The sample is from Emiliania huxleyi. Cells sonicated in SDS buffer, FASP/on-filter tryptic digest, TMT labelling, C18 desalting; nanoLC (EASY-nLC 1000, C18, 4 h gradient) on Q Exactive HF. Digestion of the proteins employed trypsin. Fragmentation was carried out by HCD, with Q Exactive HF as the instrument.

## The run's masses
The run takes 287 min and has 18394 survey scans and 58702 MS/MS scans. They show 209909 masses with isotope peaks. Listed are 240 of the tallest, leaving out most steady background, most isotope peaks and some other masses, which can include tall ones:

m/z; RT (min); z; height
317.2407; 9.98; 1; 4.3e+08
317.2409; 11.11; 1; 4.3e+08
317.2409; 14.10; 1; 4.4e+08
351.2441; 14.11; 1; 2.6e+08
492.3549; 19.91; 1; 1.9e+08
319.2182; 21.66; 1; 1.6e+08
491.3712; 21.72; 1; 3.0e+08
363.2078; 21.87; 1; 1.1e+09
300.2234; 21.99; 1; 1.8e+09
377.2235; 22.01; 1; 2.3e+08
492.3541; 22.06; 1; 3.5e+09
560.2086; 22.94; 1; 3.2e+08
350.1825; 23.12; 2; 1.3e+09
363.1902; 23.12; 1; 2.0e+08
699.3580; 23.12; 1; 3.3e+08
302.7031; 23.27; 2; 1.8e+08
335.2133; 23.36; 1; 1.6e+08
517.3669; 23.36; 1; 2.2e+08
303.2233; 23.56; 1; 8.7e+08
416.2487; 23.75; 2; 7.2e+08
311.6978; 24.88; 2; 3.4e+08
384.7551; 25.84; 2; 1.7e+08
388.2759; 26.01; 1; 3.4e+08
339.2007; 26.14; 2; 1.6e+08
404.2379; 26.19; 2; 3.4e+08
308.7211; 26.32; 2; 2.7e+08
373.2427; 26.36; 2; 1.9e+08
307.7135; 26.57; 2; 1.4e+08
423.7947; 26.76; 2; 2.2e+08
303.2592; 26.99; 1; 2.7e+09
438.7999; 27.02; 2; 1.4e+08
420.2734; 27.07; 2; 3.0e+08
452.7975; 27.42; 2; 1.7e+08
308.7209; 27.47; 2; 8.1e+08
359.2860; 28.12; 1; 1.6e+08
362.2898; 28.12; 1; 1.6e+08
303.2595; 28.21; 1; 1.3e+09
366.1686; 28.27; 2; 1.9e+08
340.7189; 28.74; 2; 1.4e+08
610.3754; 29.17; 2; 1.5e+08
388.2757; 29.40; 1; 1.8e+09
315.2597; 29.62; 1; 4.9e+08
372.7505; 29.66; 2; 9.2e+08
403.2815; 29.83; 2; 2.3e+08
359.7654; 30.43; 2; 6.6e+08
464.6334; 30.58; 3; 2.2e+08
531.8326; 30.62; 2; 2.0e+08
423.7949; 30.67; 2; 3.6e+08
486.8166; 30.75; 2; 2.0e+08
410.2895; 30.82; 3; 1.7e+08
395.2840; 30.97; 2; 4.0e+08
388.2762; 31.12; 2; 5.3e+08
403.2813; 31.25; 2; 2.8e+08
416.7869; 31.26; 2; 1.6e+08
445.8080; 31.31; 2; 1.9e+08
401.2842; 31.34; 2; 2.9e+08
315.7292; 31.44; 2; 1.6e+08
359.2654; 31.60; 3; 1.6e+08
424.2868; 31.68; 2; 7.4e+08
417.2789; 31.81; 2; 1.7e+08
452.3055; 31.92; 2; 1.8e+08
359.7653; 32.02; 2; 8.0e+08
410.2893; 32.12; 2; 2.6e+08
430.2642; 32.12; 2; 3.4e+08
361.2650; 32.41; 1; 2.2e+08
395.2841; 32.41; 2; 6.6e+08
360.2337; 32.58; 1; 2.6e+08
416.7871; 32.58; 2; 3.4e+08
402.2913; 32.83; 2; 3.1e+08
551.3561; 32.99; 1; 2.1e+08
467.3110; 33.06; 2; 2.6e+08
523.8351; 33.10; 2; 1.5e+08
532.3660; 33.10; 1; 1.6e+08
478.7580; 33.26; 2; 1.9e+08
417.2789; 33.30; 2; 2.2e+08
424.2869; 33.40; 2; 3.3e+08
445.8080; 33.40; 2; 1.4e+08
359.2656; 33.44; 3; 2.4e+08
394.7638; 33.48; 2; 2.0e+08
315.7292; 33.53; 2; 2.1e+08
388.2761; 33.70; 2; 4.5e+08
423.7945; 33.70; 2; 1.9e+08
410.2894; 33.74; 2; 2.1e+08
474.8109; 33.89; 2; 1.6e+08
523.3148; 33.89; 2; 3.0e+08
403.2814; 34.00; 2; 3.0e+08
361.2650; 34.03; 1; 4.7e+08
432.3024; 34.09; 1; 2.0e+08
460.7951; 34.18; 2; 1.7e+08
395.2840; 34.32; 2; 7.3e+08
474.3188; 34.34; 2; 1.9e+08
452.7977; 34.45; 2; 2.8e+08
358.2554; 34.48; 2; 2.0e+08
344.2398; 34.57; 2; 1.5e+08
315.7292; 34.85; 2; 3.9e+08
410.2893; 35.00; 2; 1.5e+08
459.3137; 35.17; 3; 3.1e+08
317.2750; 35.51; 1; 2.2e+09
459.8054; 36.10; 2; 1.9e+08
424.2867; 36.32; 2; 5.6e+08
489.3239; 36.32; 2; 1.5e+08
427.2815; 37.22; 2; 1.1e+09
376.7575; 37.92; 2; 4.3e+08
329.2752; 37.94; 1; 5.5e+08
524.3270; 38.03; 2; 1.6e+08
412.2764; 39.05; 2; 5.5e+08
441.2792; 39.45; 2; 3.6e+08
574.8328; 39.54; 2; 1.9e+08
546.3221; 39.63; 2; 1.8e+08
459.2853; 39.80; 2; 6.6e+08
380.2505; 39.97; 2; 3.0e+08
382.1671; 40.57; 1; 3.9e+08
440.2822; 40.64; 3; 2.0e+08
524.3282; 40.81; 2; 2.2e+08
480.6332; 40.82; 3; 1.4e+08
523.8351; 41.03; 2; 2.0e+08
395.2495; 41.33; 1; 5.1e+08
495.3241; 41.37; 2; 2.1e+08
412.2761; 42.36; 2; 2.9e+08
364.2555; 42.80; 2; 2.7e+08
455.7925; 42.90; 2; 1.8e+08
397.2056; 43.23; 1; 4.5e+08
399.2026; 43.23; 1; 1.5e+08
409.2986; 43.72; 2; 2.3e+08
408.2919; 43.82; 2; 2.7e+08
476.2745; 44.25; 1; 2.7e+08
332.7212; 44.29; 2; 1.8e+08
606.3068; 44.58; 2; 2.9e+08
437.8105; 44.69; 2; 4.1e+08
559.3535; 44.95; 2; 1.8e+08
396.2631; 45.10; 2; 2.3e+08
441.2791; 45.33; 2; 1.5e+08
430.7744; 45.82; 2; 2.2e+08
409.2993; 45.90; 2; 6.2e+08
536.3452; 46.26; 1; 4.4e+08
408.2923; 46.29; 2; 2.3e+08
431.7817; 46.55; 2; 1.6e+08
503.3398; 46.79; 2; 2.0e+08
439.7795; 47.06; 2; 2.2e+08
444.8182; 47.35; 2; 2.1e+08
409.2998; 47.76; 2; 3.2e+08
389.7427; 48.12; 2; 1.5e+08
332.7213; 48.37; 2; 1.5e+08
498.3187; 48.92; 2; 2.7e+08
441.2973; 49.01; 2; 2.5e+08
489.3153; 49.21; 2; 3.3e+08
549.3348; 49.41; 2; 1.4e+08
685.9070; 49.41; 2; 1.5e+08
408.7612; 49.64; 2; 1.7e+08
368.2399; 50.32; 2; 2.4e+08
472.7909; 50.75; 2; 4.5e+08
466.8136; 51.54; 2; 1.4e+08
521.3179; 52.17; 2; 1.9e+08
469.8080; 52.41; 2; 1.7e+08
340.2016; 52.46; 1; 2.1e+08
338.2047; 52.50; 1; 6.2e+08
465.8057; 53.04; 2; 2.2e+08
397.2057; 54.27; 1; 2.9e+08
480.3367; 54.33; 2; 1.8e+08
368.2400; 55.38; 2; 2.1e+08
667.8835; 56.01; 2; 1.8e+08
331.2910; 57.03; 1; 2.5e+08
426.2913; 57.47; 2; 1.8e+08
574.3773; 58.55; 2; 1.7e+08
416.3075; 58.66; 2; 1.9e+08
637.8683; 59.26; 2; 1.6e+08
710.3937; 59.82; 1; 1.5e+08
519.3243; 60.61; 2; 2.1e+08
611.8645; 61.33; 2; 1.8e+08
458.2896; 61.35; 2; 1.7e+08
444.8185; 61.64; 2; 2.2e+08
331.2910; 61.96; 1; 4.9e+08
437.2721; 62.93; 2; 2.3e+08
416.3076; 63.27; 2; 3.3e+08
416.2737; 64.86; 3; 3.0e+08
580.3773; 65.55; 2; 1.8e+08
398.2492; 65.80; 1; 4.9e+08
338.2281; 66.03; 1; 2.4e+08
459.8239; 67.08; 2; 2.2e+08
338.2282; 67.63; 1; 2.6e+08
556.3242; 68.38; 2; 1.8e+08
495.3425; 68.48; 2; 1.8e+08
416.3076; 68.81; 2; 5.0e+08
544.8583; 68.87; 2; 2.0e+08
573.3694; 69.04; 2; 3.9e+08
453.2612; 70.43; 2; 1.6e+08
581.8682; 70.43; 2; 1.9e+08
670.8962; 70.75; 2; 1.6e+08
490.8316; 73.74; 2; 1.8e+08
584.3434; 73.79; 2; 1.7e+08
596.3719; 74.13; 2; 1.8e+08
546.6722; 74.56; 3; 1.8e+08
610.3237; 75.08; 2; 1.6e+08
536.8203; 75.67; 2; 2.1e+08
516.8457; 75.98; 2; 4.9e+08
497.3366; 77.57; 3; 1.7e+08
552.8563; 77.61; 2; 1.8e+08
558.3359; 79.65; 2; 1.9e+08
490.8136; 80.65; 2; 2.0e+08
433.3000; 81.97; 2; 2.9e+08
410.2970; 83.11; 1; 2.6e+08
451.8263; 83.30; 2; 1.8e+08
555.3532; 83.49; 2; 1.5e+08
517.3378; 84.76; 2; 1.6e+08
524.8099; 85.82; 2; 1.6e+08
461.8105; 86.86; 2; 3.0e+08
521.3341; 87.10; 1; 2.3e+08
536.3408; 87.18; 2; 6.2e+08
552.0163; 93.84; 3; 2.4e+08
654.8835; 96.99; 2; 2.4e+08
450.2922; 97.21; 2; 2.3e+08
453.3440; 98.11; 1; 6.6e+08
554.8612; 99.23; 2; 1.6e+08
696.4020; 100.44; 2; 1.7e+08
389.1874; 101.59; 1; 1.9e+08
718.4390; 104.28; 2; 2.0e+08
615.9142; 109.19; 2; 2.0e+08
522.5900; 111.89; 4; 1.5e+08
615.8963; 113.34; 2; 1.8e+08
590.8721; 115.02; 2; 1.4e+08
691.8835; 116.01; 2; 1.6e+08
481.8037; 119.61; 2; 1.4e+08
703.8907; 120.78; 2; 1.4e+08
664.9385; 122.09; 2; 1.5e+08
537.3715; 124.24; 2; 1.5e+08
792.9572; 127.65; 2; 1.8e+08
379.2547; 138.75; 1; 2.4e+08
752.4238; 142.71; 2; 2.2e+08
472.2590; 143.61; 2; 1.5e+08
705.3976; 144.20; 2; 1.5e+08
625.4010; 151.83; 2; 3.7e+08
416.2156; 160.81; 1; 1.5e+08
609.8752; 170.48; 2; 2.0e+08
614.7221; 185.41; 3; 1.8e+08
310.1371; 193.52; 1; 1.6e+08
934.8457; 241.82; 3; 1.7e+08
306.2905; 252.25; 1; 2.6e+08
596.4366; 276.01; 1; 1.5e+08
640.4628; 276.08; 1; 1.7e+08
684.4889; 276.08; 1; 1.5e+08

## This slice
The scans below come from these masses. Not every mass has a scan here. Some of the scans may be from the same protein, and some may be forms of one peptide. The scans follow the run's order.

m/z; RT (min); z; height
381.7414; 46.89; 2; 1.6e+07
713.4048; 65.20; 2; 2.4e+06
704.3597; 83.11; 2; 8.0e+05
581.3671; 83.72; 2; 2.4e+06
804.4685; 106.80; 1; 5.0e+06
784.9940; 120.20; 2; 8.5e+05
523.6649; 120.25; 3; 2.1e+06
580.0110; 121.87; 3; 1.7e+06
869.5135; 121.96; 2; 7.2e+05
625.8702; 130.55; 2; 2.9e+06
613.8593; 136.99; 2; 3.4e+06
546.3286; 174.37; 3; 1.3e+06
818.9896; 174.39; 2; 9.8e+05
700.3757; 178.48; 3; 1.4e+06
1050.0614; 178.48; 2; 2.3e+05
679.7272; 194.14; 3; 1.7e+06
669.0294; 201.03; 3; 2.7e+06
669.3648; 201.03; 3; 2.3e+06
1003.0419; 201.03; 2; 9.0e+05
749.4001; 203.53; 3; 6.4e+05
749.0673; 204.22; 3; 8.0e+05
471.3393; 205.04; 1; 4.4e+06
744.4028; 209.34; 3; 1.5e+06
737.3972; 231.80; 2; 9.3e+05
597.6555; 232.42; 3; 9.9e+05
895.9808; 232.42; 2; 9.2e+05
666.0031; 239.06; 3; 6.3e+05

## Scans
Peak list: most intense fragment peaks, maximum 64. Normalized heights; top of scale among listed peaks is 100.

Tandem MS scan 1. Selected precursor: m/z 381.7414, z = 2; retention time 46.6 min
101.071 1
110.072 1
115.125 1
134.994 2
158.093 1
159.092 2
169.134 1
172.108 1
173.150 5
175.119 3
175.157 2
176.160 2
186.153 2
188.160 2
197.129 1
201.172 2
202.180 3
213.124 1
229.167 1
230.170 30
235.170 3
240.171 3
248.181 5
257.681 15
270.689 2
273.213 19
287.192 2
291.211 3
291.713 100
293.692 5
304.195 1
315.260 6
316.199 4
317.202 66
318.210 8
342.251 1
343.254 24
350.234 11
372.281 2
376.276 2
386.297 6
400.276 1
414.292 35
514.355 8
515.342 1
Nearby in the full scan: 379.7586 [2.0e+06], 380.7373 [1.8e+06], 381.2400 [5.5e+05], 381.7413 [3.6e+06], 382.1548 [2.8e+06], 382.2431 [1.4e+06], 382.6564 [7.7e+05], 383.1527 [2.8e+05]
Putative IDs: not identified

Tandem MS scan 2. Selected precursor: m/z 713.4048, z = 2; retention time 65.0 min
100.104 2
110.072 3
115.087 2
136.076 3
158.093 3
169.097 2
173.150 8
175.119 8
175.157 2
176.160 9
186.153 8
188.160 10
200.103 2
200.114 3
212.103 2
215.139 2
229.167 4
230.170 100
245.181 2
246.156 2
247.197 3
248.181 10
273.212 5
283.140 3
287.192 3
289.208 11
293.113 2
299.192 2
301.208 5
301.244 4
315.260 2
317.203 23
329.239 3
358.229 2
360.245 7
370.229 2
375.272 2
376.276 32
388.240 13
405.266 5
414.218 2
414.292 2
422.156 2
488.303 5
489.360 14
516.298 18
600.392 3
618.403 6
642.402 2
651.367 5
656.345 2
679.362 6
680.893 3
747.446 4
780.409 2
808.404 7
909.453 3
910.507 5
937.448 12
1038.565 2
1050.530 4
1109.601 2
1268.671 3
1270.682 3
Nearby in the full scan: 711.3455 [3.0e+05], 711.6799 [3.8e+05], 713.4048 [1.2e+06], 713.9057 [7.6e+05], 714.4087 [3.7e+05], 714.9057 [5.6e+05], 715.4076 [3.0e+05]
Putative IDs: {"[+229.1629]-SAQYEEIK[+229.1629]": "99%"}
From: Uncharacterized protein (EHUX00137_LOCUS37318, A0A6V2VIW6)
What each peak is: 230.17 tag ion, 376.28 y1, 317.20 b1, 516.30 b3, 489.36 y2, 388.24 b2, 937.45 b6, 289.21 a1, 360.25 a2, 808.40 b5, 618.40 y3, 679.36 b4, 488.30 a3, 910.51 y5, 651.37 a4, 1050.53 b7, 747.45 y4, 136.08 immonium Y, 909.45 a6, 600.39 y3-H2O, 780.41 a5, 370.23 b2-H2O, 293.11 internal YE, 200.10 internal AQ, 1109.60 y7, 422.16 internal YEE, 1038.57 y6

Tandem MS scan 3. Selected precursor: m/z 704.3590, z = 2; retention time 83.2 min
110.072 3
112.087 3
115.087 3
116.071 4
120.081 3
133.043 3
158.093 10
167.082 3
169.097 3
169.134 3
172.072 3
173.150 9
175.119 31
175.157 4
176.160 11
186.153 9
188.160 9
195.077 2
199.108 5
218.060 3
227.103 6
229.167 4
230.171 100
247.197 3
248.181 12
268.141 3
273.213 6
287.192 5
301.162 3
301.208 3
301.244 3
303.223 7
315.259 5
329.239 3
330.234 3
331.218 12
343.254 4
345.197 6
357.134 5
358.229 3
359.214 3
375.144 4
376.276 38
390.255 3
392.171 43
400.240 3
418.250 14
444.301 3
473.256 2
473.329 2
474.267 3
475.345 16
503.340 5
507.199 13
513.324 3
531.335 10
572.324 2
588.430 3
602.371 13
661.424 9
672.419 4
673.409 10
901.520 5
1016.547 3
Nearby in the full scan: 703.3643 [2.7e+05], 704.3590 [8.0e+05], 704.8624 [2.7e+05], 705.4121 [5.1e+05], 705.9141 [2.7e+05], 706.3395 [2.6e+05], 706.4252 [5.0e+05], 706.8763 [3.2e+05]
Putative IDs: {"[+229.1629]-TSLAALDDGC[+57.0215]R": "99%"}
From: Uncharacterized protein (EHUX00137_LOCUS37318, A0A6V2VIW6)
What each peak is: 230.17 tag ion, 392.17 y3, 175.12 y1, 418.25 b2, 602.37 b4, 507.20 y4, 331.22 b1, 531.34 b3, 158.09 y1-NH3, 673.41 b5, 303.22 a1, 503.34 a3, 901.52 b7, 375.14 y3-NH3, 1016.55 b8, 390.26 a2, 400.24 b2-H2O, 513.32 b3-H2O, 133.04 immonium C(cam), 112.09 immonium R-NH3

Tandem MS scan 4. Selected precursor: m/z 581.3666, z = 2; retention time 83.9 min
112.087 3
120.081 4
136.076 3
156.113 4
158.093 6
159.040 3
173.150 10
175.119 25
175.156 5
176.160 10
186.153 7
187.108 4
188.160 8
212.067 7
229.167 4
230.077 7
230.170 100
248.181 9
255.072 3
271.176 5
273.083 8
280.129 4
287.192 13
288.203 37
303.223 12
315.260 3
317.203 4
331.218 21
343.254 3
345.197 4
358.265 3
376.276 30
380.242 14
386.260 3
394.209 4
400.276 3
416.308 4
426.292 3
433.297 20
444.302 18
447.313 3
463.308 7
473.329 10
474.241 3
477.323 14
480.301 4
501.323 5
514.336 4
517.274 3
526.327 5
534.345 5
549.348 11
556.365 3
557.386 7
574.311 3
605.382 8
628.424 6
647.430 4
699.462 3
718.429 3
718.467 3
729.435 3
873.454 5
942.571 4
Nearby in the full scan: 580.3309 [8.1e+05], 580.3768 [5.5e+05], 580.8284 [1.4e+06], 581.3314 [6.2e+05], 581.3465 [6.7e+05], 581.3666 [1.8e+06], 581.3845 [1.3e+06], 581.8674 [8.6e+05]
Putative IDs: {"[+229.1629]-TIGIDGK[+229.1629]": "95%"}
From: Ras-related protein (Rab1c, R1FMT1)
What each peak is: 230.17 tag ion, 376.28 y1, 331.22 b1, 433.30 y2, 444.30 b2, 303.22 a1, 473.33 a3, 501.32 b3, 416.31 a2, 426.29 b2-H2O, 718.43 y5, 729.44 b5, 358.27 y1-H2O

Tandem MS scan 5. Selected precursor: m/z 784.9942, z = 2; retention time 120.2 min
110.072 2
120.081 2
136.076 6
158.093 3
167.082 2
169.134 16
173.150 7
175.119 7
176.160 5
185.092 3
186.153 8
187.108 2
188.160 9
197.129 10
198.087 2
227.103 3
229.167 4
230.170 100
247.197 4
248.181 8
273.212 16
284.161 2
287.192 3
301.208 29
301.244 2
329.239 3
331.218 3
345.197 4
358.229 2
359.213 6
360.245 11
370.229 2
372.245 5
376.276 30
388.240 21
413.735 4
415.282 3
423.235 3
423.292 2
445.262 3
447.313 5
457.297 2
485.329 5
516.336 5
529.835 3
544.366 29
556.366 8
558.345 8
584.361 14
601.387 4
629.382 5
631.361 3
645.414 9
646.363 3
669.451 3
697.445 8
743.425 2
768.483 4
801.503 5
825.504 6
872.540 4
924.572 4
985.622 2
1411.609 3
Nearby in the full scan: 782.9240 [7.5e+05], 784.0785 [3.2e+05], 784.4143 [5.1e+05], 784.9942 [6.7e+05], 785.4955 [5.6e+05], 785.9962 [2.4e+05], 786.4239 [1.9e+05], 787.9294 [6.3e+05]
Putative IDs: {"[+229.1629]-ASPVLAGVTPAK[+229.1629]": "99%"}
From: Uncharacterized protein (EHUX00137_LOCUS37318, A0A6V2VIW6)
What each peak is: 230.17 tag ion, 376.28 y1, 544.37 y3, 301.21 b1, 388.24 b2, 273.21 a1, 169.13 internal PV-CO, 584.36 b4, 360.25 a2, 197.13 internal PV, 645.41 y4, 556.37 a4, 697.45 b5, 825.50 b7, 447.31 y2, 801.50 y6, 924.57 b8, 768.48 b6, 872.54 y7, 669.45 a5, 185.09 internal SP, 167.08 internal SP-H2O, 457.30 a3, 284.16 internal SPV, 370.23 b2-H2O, 985.62 y8

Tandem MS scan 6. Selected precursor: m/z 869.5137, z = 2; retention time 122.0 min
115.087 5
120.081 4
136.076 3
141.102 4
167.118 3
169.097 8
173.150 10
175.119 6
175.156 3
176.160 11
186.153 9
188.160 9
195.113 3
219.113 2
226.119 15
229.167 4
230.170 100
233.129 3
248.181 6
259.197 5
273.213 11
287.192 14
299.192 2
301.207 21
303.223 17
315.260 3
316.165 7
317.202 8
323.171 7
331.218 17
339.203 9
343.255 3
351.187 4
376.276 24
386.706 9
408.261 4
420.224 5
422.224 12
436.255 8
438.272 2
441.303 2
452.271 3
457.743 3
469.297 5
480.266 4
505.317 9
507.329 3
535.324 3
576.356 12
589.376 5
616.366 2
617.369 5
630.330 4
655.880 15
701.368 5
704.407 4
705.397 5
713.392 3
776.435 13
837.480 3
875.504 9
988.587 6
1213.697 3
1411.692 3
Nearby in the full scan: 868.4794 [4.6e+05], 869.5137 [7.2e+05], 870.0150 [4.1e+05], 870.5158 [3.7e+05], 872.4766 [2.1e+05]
Putative IDs: {"[+229.1629]-TPPPQLVAEAEK[+229.1629]": "99%"}
From: Uncharacterized protein (EHUX00137_LOCUS37318, A0A6V2VIW6)
What each peak is: 230.17 tag ion, 376.28 y1, 331.22 b1, 303.22 a1, 655.88 y10++, 776.44 y5, 576.36 y3, 505.32 y2, 875.50 y6, 339.20 internal PQL, 436.26 internal PPQL, 323.17 internal PPQ, 988.59 y7, 705.40 y4, 420.22 internal PPPQ, 704.41 y11++, 535.32 internal PPQLV, 1213.70 y9, 438.27 internal PQLV

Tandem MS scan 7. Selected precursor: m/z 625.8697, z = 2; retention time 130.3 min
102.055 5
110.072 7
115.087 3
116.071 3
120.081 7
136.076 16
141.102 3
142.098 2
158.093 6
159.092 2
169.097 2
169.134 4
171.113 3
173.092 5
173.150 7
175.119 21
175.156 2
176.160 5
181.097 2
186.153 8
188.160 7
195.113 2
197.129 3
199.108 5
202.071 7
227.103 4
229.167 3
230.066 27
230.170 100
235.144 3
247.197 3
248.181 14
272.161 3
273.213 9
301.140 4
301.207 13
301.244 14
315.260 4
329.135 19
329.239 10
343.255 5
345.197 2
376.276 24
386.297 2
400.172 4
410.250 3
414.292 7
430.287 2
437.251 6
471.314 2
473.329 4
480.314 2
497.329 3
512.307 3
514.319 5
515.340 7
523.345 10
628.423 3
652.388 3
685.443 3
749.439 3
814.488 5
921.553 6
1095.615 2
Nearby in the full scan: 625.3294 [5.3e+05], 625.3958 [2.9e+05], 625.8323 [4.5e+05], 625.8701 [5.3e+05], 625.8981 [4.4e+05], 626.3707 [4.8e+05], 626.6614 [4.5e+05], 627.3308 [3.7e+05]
Putative IDs: {"[+229.1629]-ALTIGEYVR": "90%"}
From: Uncharacterized protein (EHUX00137_LOCUS37318, A0A6V2VIW6)
What each peak is: 230.17 tag ion, 175.12 y1, 136.08 immonium Y, 301.21 b1, 273.21 a1, 414.29 b2, 515.34 b3, 158.09 y1-NH3, 437.25 y3, 814.49 b6, 102.06 immonium E, 497.33 b3-H2O, 272.16 internal TIG, 685.44 b5, 628.42 b4, 386.30 a2

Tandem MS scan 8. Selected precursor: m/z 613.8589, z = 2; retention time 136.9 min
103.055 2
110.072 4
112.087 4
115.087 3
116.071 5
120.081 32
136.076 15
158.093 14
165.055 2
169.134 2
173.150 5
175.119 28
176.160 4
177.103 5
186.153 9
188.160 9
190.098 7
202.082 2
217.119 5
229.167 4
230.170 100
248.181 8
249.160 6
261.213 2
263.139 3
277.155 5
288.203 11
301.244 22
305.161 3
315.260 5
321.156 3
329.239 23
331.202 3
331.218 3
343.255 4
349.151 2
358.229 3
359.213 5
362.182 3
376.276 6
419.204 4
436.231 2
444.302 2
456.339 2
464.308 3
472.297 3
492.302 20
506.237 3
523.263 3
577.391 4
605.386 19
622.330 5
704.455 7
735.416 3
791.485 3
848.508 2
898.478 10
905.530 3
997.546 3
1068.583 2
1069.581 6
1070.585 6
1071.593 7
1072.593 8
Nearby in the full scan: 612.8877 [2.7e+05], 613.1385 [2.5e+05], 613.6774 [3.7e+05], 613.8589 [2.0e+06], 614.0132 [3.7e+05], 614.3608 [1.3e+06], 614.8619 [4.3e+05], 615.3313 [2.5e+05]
Putative IDs: {"[+229.1629]-VYLVSGGFR": "99%"}
From: phosphoserine phosphatase (EHUX00137_LOCUS48581, A0A7S3XAJ6)
What each peak is: 230.17 tag ion, 120.08 immonium F, 175.12 y1, 329.24 b1, 301.24 a1, 492.30 b2, 605.39 b3, 136.08 immonium Y, 158.09 y1-NH3, 898.48 y8, 704.46 b4, 249.16 internal YL-CO, 277.16 internal YL, 622.33 y6, 419.20 y4-NH3, 577.39 a3, 112.09 immonium R-NH3, 523.26 y5, 362.18 y3-NH3, 464.31 a2, 506.24 y5-NH3, 735.42 y7, 905.53 b7, 305.16 y2-NH3, 791.49 b5, 202.08 internal SGG, 436.23 y4, 848.51 b6, 349.15 internal SGGF

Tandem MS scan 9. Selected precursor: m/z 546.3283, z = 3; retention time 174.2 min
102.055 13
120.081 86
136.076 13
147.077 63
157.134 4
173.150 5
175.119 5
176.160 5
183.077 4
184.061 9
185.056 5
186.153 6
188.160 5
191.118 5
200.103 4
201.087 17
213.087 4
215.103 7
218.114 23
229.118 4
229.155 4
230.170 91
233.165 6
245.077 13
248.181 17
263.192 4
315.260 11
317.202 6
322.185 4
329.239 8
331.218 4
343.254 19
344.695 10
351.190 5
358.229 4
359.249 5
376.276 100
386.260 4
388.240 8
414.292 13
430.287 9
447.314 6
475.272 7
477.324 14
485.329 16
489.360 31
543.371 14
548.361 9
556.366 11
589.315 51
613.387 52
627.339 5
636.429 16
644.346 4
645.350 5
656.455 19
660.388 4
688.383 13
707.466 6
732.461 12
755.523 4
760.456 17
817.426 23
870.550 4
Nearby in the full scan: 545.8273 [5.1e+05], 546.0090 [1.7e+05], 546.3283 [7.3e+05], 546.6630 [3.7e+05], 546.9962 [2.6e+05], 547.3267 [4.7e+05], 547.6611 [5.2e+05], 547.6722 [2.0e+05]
Putative IDs: {"[+229.1629]-SASNVELAFLK[+229.1629]": "99%"}
From: Ras-related protein (Rab1c, R1FMT1)
What each peak is: 376.28 y1, 230.17 tag ion, 120.08 immonium F, 589.32 b4, 489.36 y2, 817.43 b6, 636.43 y3, 688.38 b5, 102.06 immonium E, 388.24 b2, 475.27 b3, 317.20 b1, 707.47 y4, 359.25 y1-NH3, 660.39 a5

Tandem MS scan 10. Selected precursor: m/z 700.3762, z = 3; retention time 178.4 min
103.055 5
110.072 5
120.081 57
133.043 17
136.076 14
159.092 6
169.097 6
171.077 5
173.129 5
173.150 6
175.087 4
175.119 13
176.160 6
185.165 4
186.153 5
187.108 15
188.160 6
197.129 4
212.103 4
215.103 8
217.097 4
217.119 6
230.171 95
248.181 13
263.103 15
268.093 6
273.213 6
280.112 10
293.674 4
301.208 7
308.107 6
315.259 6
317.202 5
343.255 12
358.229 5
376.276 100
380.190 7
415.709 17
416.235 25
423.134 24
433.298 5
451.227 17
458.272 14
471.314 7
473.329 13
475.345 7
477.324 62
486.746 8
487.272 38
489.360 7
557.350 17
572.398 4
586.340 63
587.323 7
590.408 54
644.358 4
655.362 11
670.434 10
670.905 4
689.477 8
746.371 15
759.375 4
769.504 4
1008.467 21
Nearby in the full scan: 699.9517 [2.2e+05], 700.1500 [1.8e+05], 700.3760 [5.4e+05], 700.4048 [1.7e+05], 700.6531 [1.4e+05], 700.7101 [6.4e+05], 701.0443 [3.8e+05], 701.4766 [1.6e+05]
Putative IDs: {"[+229.1629]-ADAVC[+57.0215]FDVDSTVITK[+229.1629]": "99%"}
From: phosphoserine phosphatase (EHUX00137_LOCUS48581, A0A7S3XAJ6)
What each peak is: 376.28 y1, 230.17 tag ion, 586.34 b4, 477.32 y2, 120.08 immonium F, 590.41 y3, 487.27 b3, 416.24 b2, 423.13 internal C[+57.0215]FD, 1008.47 b7, 133.04 immonium C(cam), 746.37 b5, 263.10 internal FD, 187.11 internal DV-CO, 280.11 internal C[+57.0215]F-CO, 689.48 y4, 215.10 internal DV, 301.21 b1, 308.11 internal C[+57.0215]F, 273.21 a1, 572.40 y3-H2O

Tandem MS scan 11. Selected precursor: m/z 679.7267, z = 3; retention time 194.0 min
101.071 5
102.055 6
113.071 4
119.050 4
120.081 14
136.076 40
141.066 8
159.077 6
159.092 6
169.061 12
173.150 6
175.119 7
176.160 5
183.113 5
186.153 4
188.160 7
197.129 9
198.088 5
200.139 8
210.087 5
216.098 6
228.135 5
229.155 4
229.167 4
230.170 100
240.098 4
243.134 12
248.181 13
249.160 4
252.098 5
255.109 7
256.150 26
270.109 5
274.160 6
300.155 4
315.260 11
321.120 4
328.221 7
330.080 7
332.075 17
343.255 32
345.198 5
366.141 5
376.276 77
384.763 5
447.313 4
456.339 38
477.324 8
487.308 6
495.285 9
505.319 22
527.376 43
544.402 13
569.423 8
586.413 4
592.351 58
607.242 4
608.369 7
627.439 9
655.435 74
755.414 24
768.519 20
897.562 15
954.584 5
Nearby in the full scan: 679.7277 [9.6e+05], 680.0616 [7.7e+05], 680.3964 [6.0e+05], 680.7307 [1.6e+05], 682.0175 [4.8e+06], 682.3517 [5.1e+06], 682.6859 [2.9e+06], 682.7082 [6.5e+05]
Putative IDs: {"[+229.1629]-ILAQLEGTNLYSEK[+229.1629]": "99%"}
From: Uncharacterized protein (EHUX00137_LOCUS37318, A0A6V2VIW6)
What each peak is: 230.17 tag ion, 376.28 y1, 655.44 b4, 592.35 y3, 527.38 b3, 136.08 immonium Y, 456.34 b2, 343.26 b1, 755.41 y4, 505.32 y2, 768.52 b5, 897.56 b6, 243.13 internal LE, 315.26 a1, 627.44 a4, 141.07 internal GT-H2O, 200.14 internal NL-CO, 102.06 immonium E, 216.10 internal TN, 487.31 y2-H2O, 159.08 internal GT, 228.14 internal NL, 198.09 internal TN-H2O, 954.58 b7, 101.07 immonium Q, 300.16 internal LEG

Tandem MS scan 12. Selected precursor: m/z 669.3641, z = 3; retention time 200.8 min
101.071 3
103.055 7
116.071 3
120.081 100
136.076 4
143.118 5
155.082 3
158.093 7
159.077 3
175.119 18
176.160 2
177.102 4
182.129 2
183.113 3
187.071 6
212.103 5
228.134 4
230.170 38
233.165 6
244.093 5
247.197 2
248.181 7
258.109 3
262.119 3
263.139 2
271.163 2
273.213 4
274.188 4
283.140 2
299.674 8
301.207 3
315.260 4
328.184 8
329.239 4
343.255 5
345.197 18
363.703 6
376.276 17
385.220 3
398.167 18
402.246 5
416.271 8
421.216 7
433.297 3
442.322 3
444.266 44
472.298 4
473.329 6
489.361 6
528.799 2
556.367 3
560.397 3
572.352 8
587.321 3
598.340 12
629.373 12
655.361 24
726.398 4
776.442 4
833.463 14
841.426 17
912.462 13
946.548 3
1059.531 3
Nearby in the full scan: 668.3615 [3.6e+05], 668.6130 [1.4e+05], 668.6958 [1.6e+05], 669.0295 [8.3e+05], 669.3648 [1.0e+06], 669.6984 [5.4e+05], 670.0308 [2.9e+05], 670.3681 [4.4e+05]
Putative IDs: {"[+229.1629]-DVPGGADAFIGFGGIQVR via the M+1 peak": "99%"}
From: phosphoserine phosphatase (EHUX00137_LOCUS48581, A0A7S3XAJ6)
What each peak is: 120.08 immonium F, 444.27 b2, 230.17 tag ion, 655.36 b5, 175.12 y1, 345.20 b1, 398.17 internal PGGAD, 841.43 b7, 833.46 y8, 912.46 b8, 629.37 y6, 598.34 b4, 572.35 y5, 416.27 a2, 158.09 y1-NH3, 187.07 internal AD, 212.10 internal PGG, 244.09 internal GAD, 402.25 y3, 776.44 y7, 274.19 y2, 726.40 b6, 228.13 internal QV, 155.08 internal PG, 101.07 immonium Q, 258.11 internal ADA, 159.08 internal AD-CO, 385.22 y3-NH3, 262.12 internal GFG, 1059.53 b9, 946.55 y9, 283.14 internal PGGA

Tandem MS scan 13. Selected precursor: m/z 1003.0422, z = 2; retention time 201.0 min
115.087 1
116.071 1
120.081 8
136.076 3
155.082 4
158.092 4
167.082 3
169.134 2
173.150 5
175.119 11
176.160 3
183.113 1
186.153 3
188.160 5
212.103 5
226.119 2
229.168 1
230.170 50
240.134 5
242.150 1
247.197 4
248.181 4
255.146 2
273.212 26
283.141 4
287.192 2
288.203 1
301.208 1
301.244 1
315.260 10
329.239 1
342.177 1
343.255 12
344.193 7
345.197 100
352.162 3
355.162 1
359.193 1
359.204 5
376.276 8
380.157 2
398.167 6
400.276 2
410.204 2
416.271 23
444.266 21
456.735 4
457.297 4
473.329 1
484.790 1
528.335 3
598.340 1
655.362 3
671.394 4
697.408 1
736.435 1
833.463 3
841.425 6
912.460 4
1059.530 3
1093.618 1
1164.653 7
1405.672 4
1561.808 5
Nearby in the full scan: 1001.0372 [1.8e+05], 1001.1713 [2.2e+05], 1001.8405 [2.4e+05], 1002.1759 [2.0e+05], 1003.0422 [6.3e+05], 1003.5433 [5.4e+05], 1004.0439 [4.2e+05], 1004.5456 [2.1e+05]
Putative IDs: {"[+229.1629]-DVPGGADAFIGFGGIQVR": "99%"}
From: phosphoserine phosphatase (EHUX00137_LOCUS48581, A0A7S3XAJ6)
What each peak is: 345.20 b1, 230.17 tag ion, 416.27 a2, 444.27 b2, 175.12 y1, 120.08 immonium F, 1164.65 y11, 398.17 internal PGGAD, 841.43 b7, 1561.81 y16, 212.10 internal PGG, 155.08 internal PG, 912.46 b8, 158.09 y1-NH3, 283.14 internal PGGA, 655.36 b5, 833.46 y8, 1059.53 b9, 598.34 b4, 1093.62 y10, 242.15 internal IQ

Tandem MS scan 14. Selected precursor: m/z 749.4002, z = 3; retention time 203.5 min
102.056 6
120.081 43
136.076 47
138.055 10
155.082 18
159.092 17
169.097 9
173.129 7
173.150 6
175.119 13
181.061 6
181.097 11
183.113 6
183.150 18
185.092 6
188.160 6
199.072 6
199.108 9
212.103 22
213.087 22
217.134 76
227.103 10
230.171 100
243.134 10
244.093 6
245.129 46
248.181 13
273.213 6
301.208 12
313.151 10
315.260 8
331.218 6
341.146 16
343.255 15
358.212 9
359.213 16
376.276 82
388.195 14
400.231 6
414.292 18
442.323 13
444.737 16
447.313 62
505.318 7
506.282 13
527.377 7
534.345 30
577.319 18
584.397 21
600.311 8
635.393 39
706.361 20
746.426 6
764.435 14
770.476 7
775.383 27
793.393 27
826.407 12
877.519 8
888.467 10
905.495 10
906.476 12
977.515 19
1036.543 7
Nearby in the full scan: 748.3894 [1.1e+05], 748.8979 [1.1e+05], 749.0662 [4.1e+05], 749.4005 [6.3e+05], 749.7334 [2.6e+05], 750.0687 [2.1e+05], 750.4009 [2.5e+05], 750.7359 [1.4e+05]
Putative IDs: {"[+229.1629]-EFAESLAM[+15.9949]PFLETSAK[+229.1629] via the M+1 peak": "98%"}
From: Ras-related protein (Rab1c, R1FMT1)
What each peak is: 230.17 tag ion, 376.28 y1, 447.31 y2, 120.08 immonium F, 635.39 y4, 534.35 y3, 793.39 b5, 775.38 b5-H2O, 706.36 b4, 977.52 b7, 577.32 b3, 359.21 b1, 764.44 y5, 506.28 b2, 906.48 b6, 888.47 b6-H2O, 358.21 internal PFL, 877.52 y6, 746.43 y5-H2O, 331.22 a1, 102.06 immonium E

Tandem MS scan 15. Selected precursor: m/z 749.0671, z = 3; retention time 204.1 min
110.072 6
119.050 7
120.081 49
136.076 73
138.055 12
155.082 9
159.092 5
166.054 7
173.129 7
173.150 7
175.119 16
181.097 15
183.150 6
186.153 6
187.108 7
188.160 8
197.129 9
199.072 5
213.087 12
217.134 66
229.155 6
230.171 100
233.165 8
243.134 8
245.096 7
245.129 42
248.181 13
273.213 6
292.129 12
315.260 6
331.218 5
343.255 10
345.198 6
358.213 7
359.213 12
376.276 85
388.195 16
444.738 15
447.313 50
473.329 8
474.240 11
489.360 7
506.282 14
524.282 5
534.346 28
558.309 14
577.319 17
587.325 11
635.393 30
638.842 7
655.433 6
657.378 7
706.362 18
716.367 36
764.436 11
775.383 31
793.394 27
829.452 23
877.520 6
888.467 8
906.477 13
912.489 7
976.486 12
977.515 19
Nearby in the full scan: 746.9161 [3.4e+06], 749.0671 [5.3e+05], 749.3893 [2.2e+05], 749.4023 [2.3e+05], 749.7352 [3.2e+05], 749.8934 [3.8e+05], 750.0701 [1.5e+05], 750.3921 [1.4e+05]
Putative IDs: {"[+229.1629]-EFAESLAM[+15.9949]PFLETSAK[+229.1629]": "99%"}
From: Ras-related protein (Rab1c, R1FMT1)
What each peak is: 230.17 tag ion, 376.28 y1, 447.31 y2, 120.08 immonium F, 775.38 b5-H2O, 635.39 y4, 534.35 y3, 793.39 b5, 977.52 b7, 706.36 b4, 577.32 b3, 506.28 b2, 906.48 b6, 359.21 b1, 764.44 y5, 888.47 b6-H2O, 358.21 internal PFL, 877.52 y6, 331.22 a1

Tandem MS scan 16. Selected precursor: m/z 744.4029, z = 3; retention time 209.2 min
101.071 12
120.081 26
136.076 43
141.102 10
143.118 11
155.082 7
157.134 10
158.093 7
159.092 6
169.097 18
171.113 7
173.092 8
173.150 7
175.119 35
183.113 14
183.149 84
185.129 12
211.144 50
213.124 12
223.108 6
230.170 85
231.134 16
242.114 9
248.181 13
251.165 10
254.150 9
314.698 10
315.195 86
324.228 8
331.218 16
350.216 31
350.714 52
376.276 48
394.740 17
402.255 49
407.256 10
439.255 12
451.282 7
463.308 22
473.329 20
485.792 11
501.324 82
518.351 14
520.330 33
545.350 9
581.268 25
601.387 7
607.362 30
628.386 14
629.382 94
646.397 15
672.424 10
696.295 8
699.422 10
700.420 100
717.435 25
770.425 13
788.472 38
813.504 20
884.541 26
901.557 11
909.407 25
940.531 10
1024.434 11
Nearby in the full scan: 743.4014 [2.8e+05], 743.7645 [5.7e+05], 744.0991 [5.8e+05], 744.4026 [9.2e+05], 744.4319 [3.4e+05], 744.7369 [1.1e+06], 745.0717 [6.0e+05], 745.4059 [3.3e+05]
Putative IDs: {"[+229.1629]-TAVQALAPLLDGGVDNYER": "99%"}
From: Uncharacterized protein (EHUX00137_LOCUS37318, A0A6V2VIW6)
What each peak is: 700.42 b5, 629.38 b4, 230.17 tag ion, 501.32 b3, 402.26 b2, 136.08 immonium Y, 175.12 y1, 884.54 b7, 581.27 y4, 909.41 y8, 813.50 b6, 473.33 a3, 331.22 b1, 101.07 immonium Q, 439.26 internal PLLD, 1024.43 y9, 672.42 a5, 696.30 y5, 324.23 internal PLL, 601.39 a4, 158.09 y1-NH3

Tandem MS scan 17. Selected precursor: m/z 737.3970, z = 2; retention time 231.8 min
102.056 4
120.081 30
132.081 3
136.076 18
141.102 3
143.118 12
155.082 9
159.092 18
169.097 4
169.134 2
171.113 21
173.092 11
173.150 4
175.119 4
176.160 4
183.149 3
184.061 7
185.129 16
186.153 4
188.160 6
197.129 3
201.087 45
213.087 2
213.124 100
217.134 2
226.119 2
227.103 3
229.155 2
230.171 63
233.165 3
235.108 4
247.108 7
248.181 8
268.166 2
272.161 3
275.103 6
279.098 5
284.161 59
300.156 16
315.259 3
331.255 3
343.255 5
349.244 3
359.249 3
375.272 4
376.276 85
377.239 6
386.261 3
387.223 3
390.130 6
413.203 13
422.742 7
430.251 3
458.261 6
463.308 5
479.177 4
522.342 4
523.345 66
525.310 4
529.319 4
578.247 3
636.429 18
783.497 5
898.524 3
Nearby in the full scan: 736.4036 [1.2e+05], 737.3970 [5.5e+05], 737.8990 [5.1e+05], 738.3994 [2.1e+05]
Putative IDs: {"[+42.0106]-AVAEYDFLFK[+229.1629]": "99%"}
From: Ras-related protein (Rab1c, R1FMT1)
What each peak is: 213.12 b2, 376.28 y1, 523.35 y2, 230.17 tag ion, 284.16 b3, 201.09 internal AE, 120.08 immonium F, 171.11 internal VA, 136.08 immonium Y, 636.43 y3, 300.16 internal VAE, 185.13 a2, 413.20 b4, 143.12 internal VA-CO, 173.09 internal AE-CO, 783.50 y4, 279.10 internal YD, 479.18 internal AEYD, 102.06 immonium E, 359.25 y1-NH3, 898.52 y5

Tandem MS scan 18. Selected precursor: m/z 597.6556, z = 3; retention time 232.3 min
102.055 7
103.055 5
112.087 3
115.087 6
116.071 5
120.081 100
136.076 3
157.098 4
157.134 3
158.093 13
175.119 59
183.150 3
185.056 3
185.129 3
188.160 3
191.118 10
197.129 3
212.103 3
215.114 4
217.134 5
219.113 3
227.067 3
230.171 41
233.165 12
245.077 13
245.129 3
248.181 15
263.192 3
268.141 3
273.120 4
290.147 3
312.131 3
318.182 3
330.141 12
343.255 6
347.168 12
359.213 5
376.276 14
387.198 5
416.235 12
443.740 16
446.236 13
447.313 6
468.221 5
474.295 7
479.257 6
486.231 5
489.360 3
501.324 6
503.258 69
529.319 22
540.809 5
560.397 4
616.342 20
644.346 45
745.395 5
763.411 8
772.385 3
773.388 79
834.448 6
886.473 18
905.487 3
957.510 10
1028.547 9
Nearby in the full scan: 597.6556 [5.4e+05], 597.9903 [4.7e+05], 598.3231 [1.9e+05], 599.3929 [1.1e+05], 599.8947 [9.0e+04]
Putative IDs: {"[+229.1629]-EGIDELAAFLGVGDR": "99%"}
From: phosphoserine phosphatase (EHUX00137_LOCUS48581, A0A7S3XAJ6)
What each peak is: 120.08 immonium F, 773.39 b5, 503.26 y5, 175.12 y1, 644.35 b4, 230.17 tag ion, 529.32 b3, 616.34 y6, 886.47 b6, 245.08 internal DE, 446.24 y4, 158.09 y1-NH3, 416.24 b2, 347.17 y3, 330.14 y3-NH3, 957.51 b7, 191.12 internal AF-CO, 1028.55 b8, 763.41 y7, 102.06 immonium E, 834.45 y8, 501.32 a3, 745.40 y7-H2O, 486.23 y5-NH3, 359.21 b1, 273.12 y2-NH3, 157.10 internal GV, 219.11 internal AF, 185.13 internal LA, 227.07 internal DE-H2O, 112.09 immonium R-NH3, 318.18 internal FLG, 290.15 y2, 905.49 y9, 157.13 internal LA-CO

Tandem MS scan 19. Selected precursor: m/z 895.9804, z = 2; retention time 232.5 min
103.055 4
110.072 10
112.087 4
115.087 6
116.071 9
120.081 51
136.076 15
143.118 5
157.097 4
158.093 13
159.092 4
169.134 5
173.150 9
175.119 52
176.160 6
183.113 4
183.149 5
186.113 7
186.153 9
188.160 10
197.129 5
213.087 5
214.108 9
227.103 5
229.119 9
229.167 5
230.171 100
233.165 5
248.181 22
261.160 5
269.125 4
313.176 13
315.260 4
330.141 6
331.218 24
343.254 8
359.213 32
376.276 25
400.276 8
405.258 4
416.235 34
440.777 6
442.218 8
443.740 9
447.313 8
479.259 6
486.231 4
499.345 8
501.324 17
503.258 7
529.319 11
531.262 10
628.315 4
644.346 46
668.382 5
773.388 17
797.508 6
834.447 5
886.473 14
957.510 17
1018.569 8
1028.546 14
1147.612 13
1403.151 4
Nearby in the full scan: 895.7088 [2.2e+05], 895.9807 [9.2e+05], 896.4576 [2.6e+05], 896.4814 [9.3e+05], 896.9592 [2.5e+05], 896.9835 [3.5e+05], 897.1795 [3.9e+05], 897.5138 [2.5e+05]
Same neutral mass as scan 18, in a different charge state and at about the same time. Shared peaks include scan 18's b4, b5, b6, b7, b8, y1, y5 and y8.
Putative IDs: {"[+229.1629]-EGIDELAAFLGVGDR": "99%"}
From: phosphoserine phosphatase (EHUX00137_LOCUS48581, A0A7S3XAJ6)
What each peak is: 230.17 tag ion, 175.12 y1, 120.08 immonium F, 644.35 b4, 416.24 b2, 359.21 b1, 331.22 a1, 773.39 b5, 957.51 b7, 501.32 a3, 886.47 b6, 1028.55 b8, 158.09 y1-NH3, 1147.61 y11, 529.32 b3, 229.12 internal ID, 1018.57 y10, 503.26 y5, 330.14 y3-NH3, 233.17 internal FL-CO, 261.16 internal FL, 834.45 y8, 112.09 immonium R-NH3, 486.23 y5-NH3, 157.10 internal GV

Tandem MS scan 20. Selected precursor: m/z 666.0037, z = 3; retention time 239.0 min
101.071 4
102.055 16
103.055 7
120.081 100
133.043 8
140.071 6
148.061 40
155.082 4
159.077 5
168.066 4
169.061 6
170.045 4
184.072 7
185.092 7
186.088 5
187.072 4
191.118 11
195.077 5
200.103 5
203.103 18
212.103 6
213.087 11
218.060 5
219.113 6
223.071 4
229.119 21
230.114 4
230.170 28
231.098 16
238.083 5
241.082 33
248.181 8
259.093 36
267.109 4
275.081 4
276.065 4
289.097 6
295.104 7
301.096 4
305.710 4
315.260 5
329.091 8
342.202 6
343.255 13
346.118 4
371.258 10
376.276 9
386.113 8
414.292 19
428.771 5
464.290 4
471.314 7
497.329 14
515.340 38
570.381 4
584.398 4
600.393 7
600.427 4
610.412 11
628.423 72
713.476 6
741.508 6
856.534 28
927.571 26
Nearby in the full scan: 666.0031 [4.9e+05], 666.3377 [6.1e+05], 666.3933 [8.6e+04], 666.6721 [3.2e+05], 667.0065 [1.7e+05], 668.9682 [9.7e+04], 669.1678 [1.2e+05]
Putative IDs: {"[+229.1629]-LATLLDAFAQGC[+57.0215]GATEE": "99%"}
From: Uncharacterized protein (EHUX00137_LOCUS37318, A0A6V2VIW6)
What each peak is: 120.08 immonium F, 628.42 b4, 148.06 y1, 515.34 b3, 259.09 y2-H2O, 856.53 b6, 230.17 tag ion, 927.57 b7, 229.12 internal LD, 414.29 b2, 203.10 internal TE-CO, 102.06 immonium E, 231.10 internal TE, 497.33 b3-H2O, 343.26 b1, 191.12 internal AF-CO, 213.09 internal TE-H2O, 610.41 b4-H2O, 133.04 immonium C(cam), 289.10 internal C[+57.0215]GA, 741.51 b5, 219.11 internal AF, 212.10 internal GAT-H2O, 342.20 internal LLD, 218.06 internal GC[+57.0215], 186.09 internal QG, 200.10 internal AQ, 315.26 a1, 159.08 internal DA-CO, 101.07 immonium Q, 187.07 internal DA, 230.11 internal GAT, 600.43 a4, 346.12 internal QGC[+57.0215], 275.08 internal GC[+57.0215]G

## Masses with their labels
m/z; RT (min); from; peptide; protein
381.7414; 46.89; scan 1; unassigned; -
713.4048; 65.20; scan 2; [+229.1629]-SAQYEEIK[+229.1629]; Uncharacterized protein (A0A6V2VIW6)
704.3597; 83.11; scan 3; [+229.1629]-TSLAALDDGC[+57.0215]R; Uncharacterized protein (A0A6V2VIW6)
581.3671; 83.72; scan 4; [+229.1629]-TIGIDGK[+229.1629]; Rab1c
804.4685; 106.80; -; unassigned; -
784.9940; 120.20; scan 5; [+229.1629]-ASPVLAGVTPAK[+229.1629]; Uncharacterized protein (A0A6V2VIW6)
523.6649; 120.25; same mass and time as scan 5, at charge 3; [+229.1629]-ASPVLAGVTPAK[+229.1629]; Uncharacterized protein (A0A6V2VIW6)
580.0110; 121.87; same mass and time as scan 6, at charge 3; [+229.1629]-TPPPQLVAEAEK[+229.1629]; Uncharacterized protein (A0A6V2VIW6)
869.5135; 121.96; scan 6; [+229.1629]-TPPPQLVAEAEK[+229.1629]; Uncharacterized protein (A0A6V2VIW6)
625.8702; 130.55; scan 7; [+229.1629]-ALTIGEYVR; Uncharacterized protein (A0A6V2VIW6)
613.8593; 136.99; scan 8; [+229.1629]-VYLVSGGFR; phosphoserine phosphatase (A0A7S3XAJ6)
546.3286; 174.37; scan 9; [+229.1629]-SASNVELAFLK[+229.1629]; Rab1c
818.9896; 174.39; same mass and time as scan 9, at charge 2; [+229.1629]-SASNVELAFLK[+229.1629]; Rab1c
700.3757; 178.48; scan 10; [+229.1629]-ADAVC[+57.0215]FDVDSTVITK[+229.1629]; phosphoserine phosphatase (A0A7S3XAJ6)
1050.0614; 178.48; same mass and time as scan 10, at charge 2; [+229.1629]-ADAVC[+57.0215]FDVDSTVITK[+229.1629]; phosphoserine phosphatase (A0A7S3XAJ6)
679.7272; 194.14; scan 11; [+229.1629]-ILAQLEGTNLYSEK[+229.1629]; Uncharacterized protein (A0A6V2VIW6)
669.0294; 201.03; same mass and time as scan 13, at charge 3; [+229.1629]-DVPGGADAFIGFGGIQVR; phosphoserine phosphatase (A0A7S3XAJ6)
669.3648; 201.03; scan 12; [+229.1629]-DVPGGADAFIGFGGIQVR via the M+1 peak; phosphoserine phosphatase (A0A7S3XAJ6)
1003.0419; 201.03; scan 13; [+229.1629]-DVPGGADAFIGFGGIQVR; phosphoserine phosphatase (A0A7S3XAJ6)
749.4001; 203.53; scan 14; [+229.1629]-EFAESLAM[+15.9949]PFLETSAK[+229.1629] via the M+1 peak; Rab1c
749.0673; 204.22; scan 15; [+229.1629]-EFAESLAM[+15.9949]PFLETSAK[+229.1629]; Rab1c
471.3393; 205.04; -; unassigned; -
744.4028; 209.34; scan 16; [+229.1629]-TAVQALAPLLDGGVDNYER; Uncharacterized protein (A0A6V2VIW6)
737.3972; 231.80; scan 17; [+42.0106]-AVAEYDFLFK[+229.1629]; Rab1c
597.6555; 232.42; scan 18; [+229.1629]-EGIDELAAFLGVGDR; phosphoserine phosphatase (A0A7S3XAJ6)
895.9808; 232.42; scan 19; [+229.1629]-EGIDELAAFLGVGDR; phosphoserine phosphatase (A0A7S3XAJ6)
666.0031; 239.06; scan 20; [+229.1629]-LATLLDAFAQGC[+57.0215]GATEE; Uncharacterized protein (A0A6V2VIW6)

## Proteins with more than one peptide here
- Scans 2, 3, 5, 6, 7, 11, 16 and 20: 8 peptides of Uncharacterized protein (EHUX00137_LOCUS37318, A0A6V2VIW6). These scans cover residues 50-70, 77-95, 115-147 and 152-180 of its 180 residues.
- Scans 4, 9, 14, 15 and 17: 4 peptides of Ras-related protein (Rab1c, R1FMT1). These scans cover residues 2-11, 50-56 and 139-165 of its 201 residues.
- Scans 8, 10, 12, 13, 18 and 19: 4 peptides of phosphoserine phosphatase (EHUX00137_LOCUS48581, A0A7S3XAJ6). These scans cover residues 34-63, 127-135 and 210-227 of its 251 residues.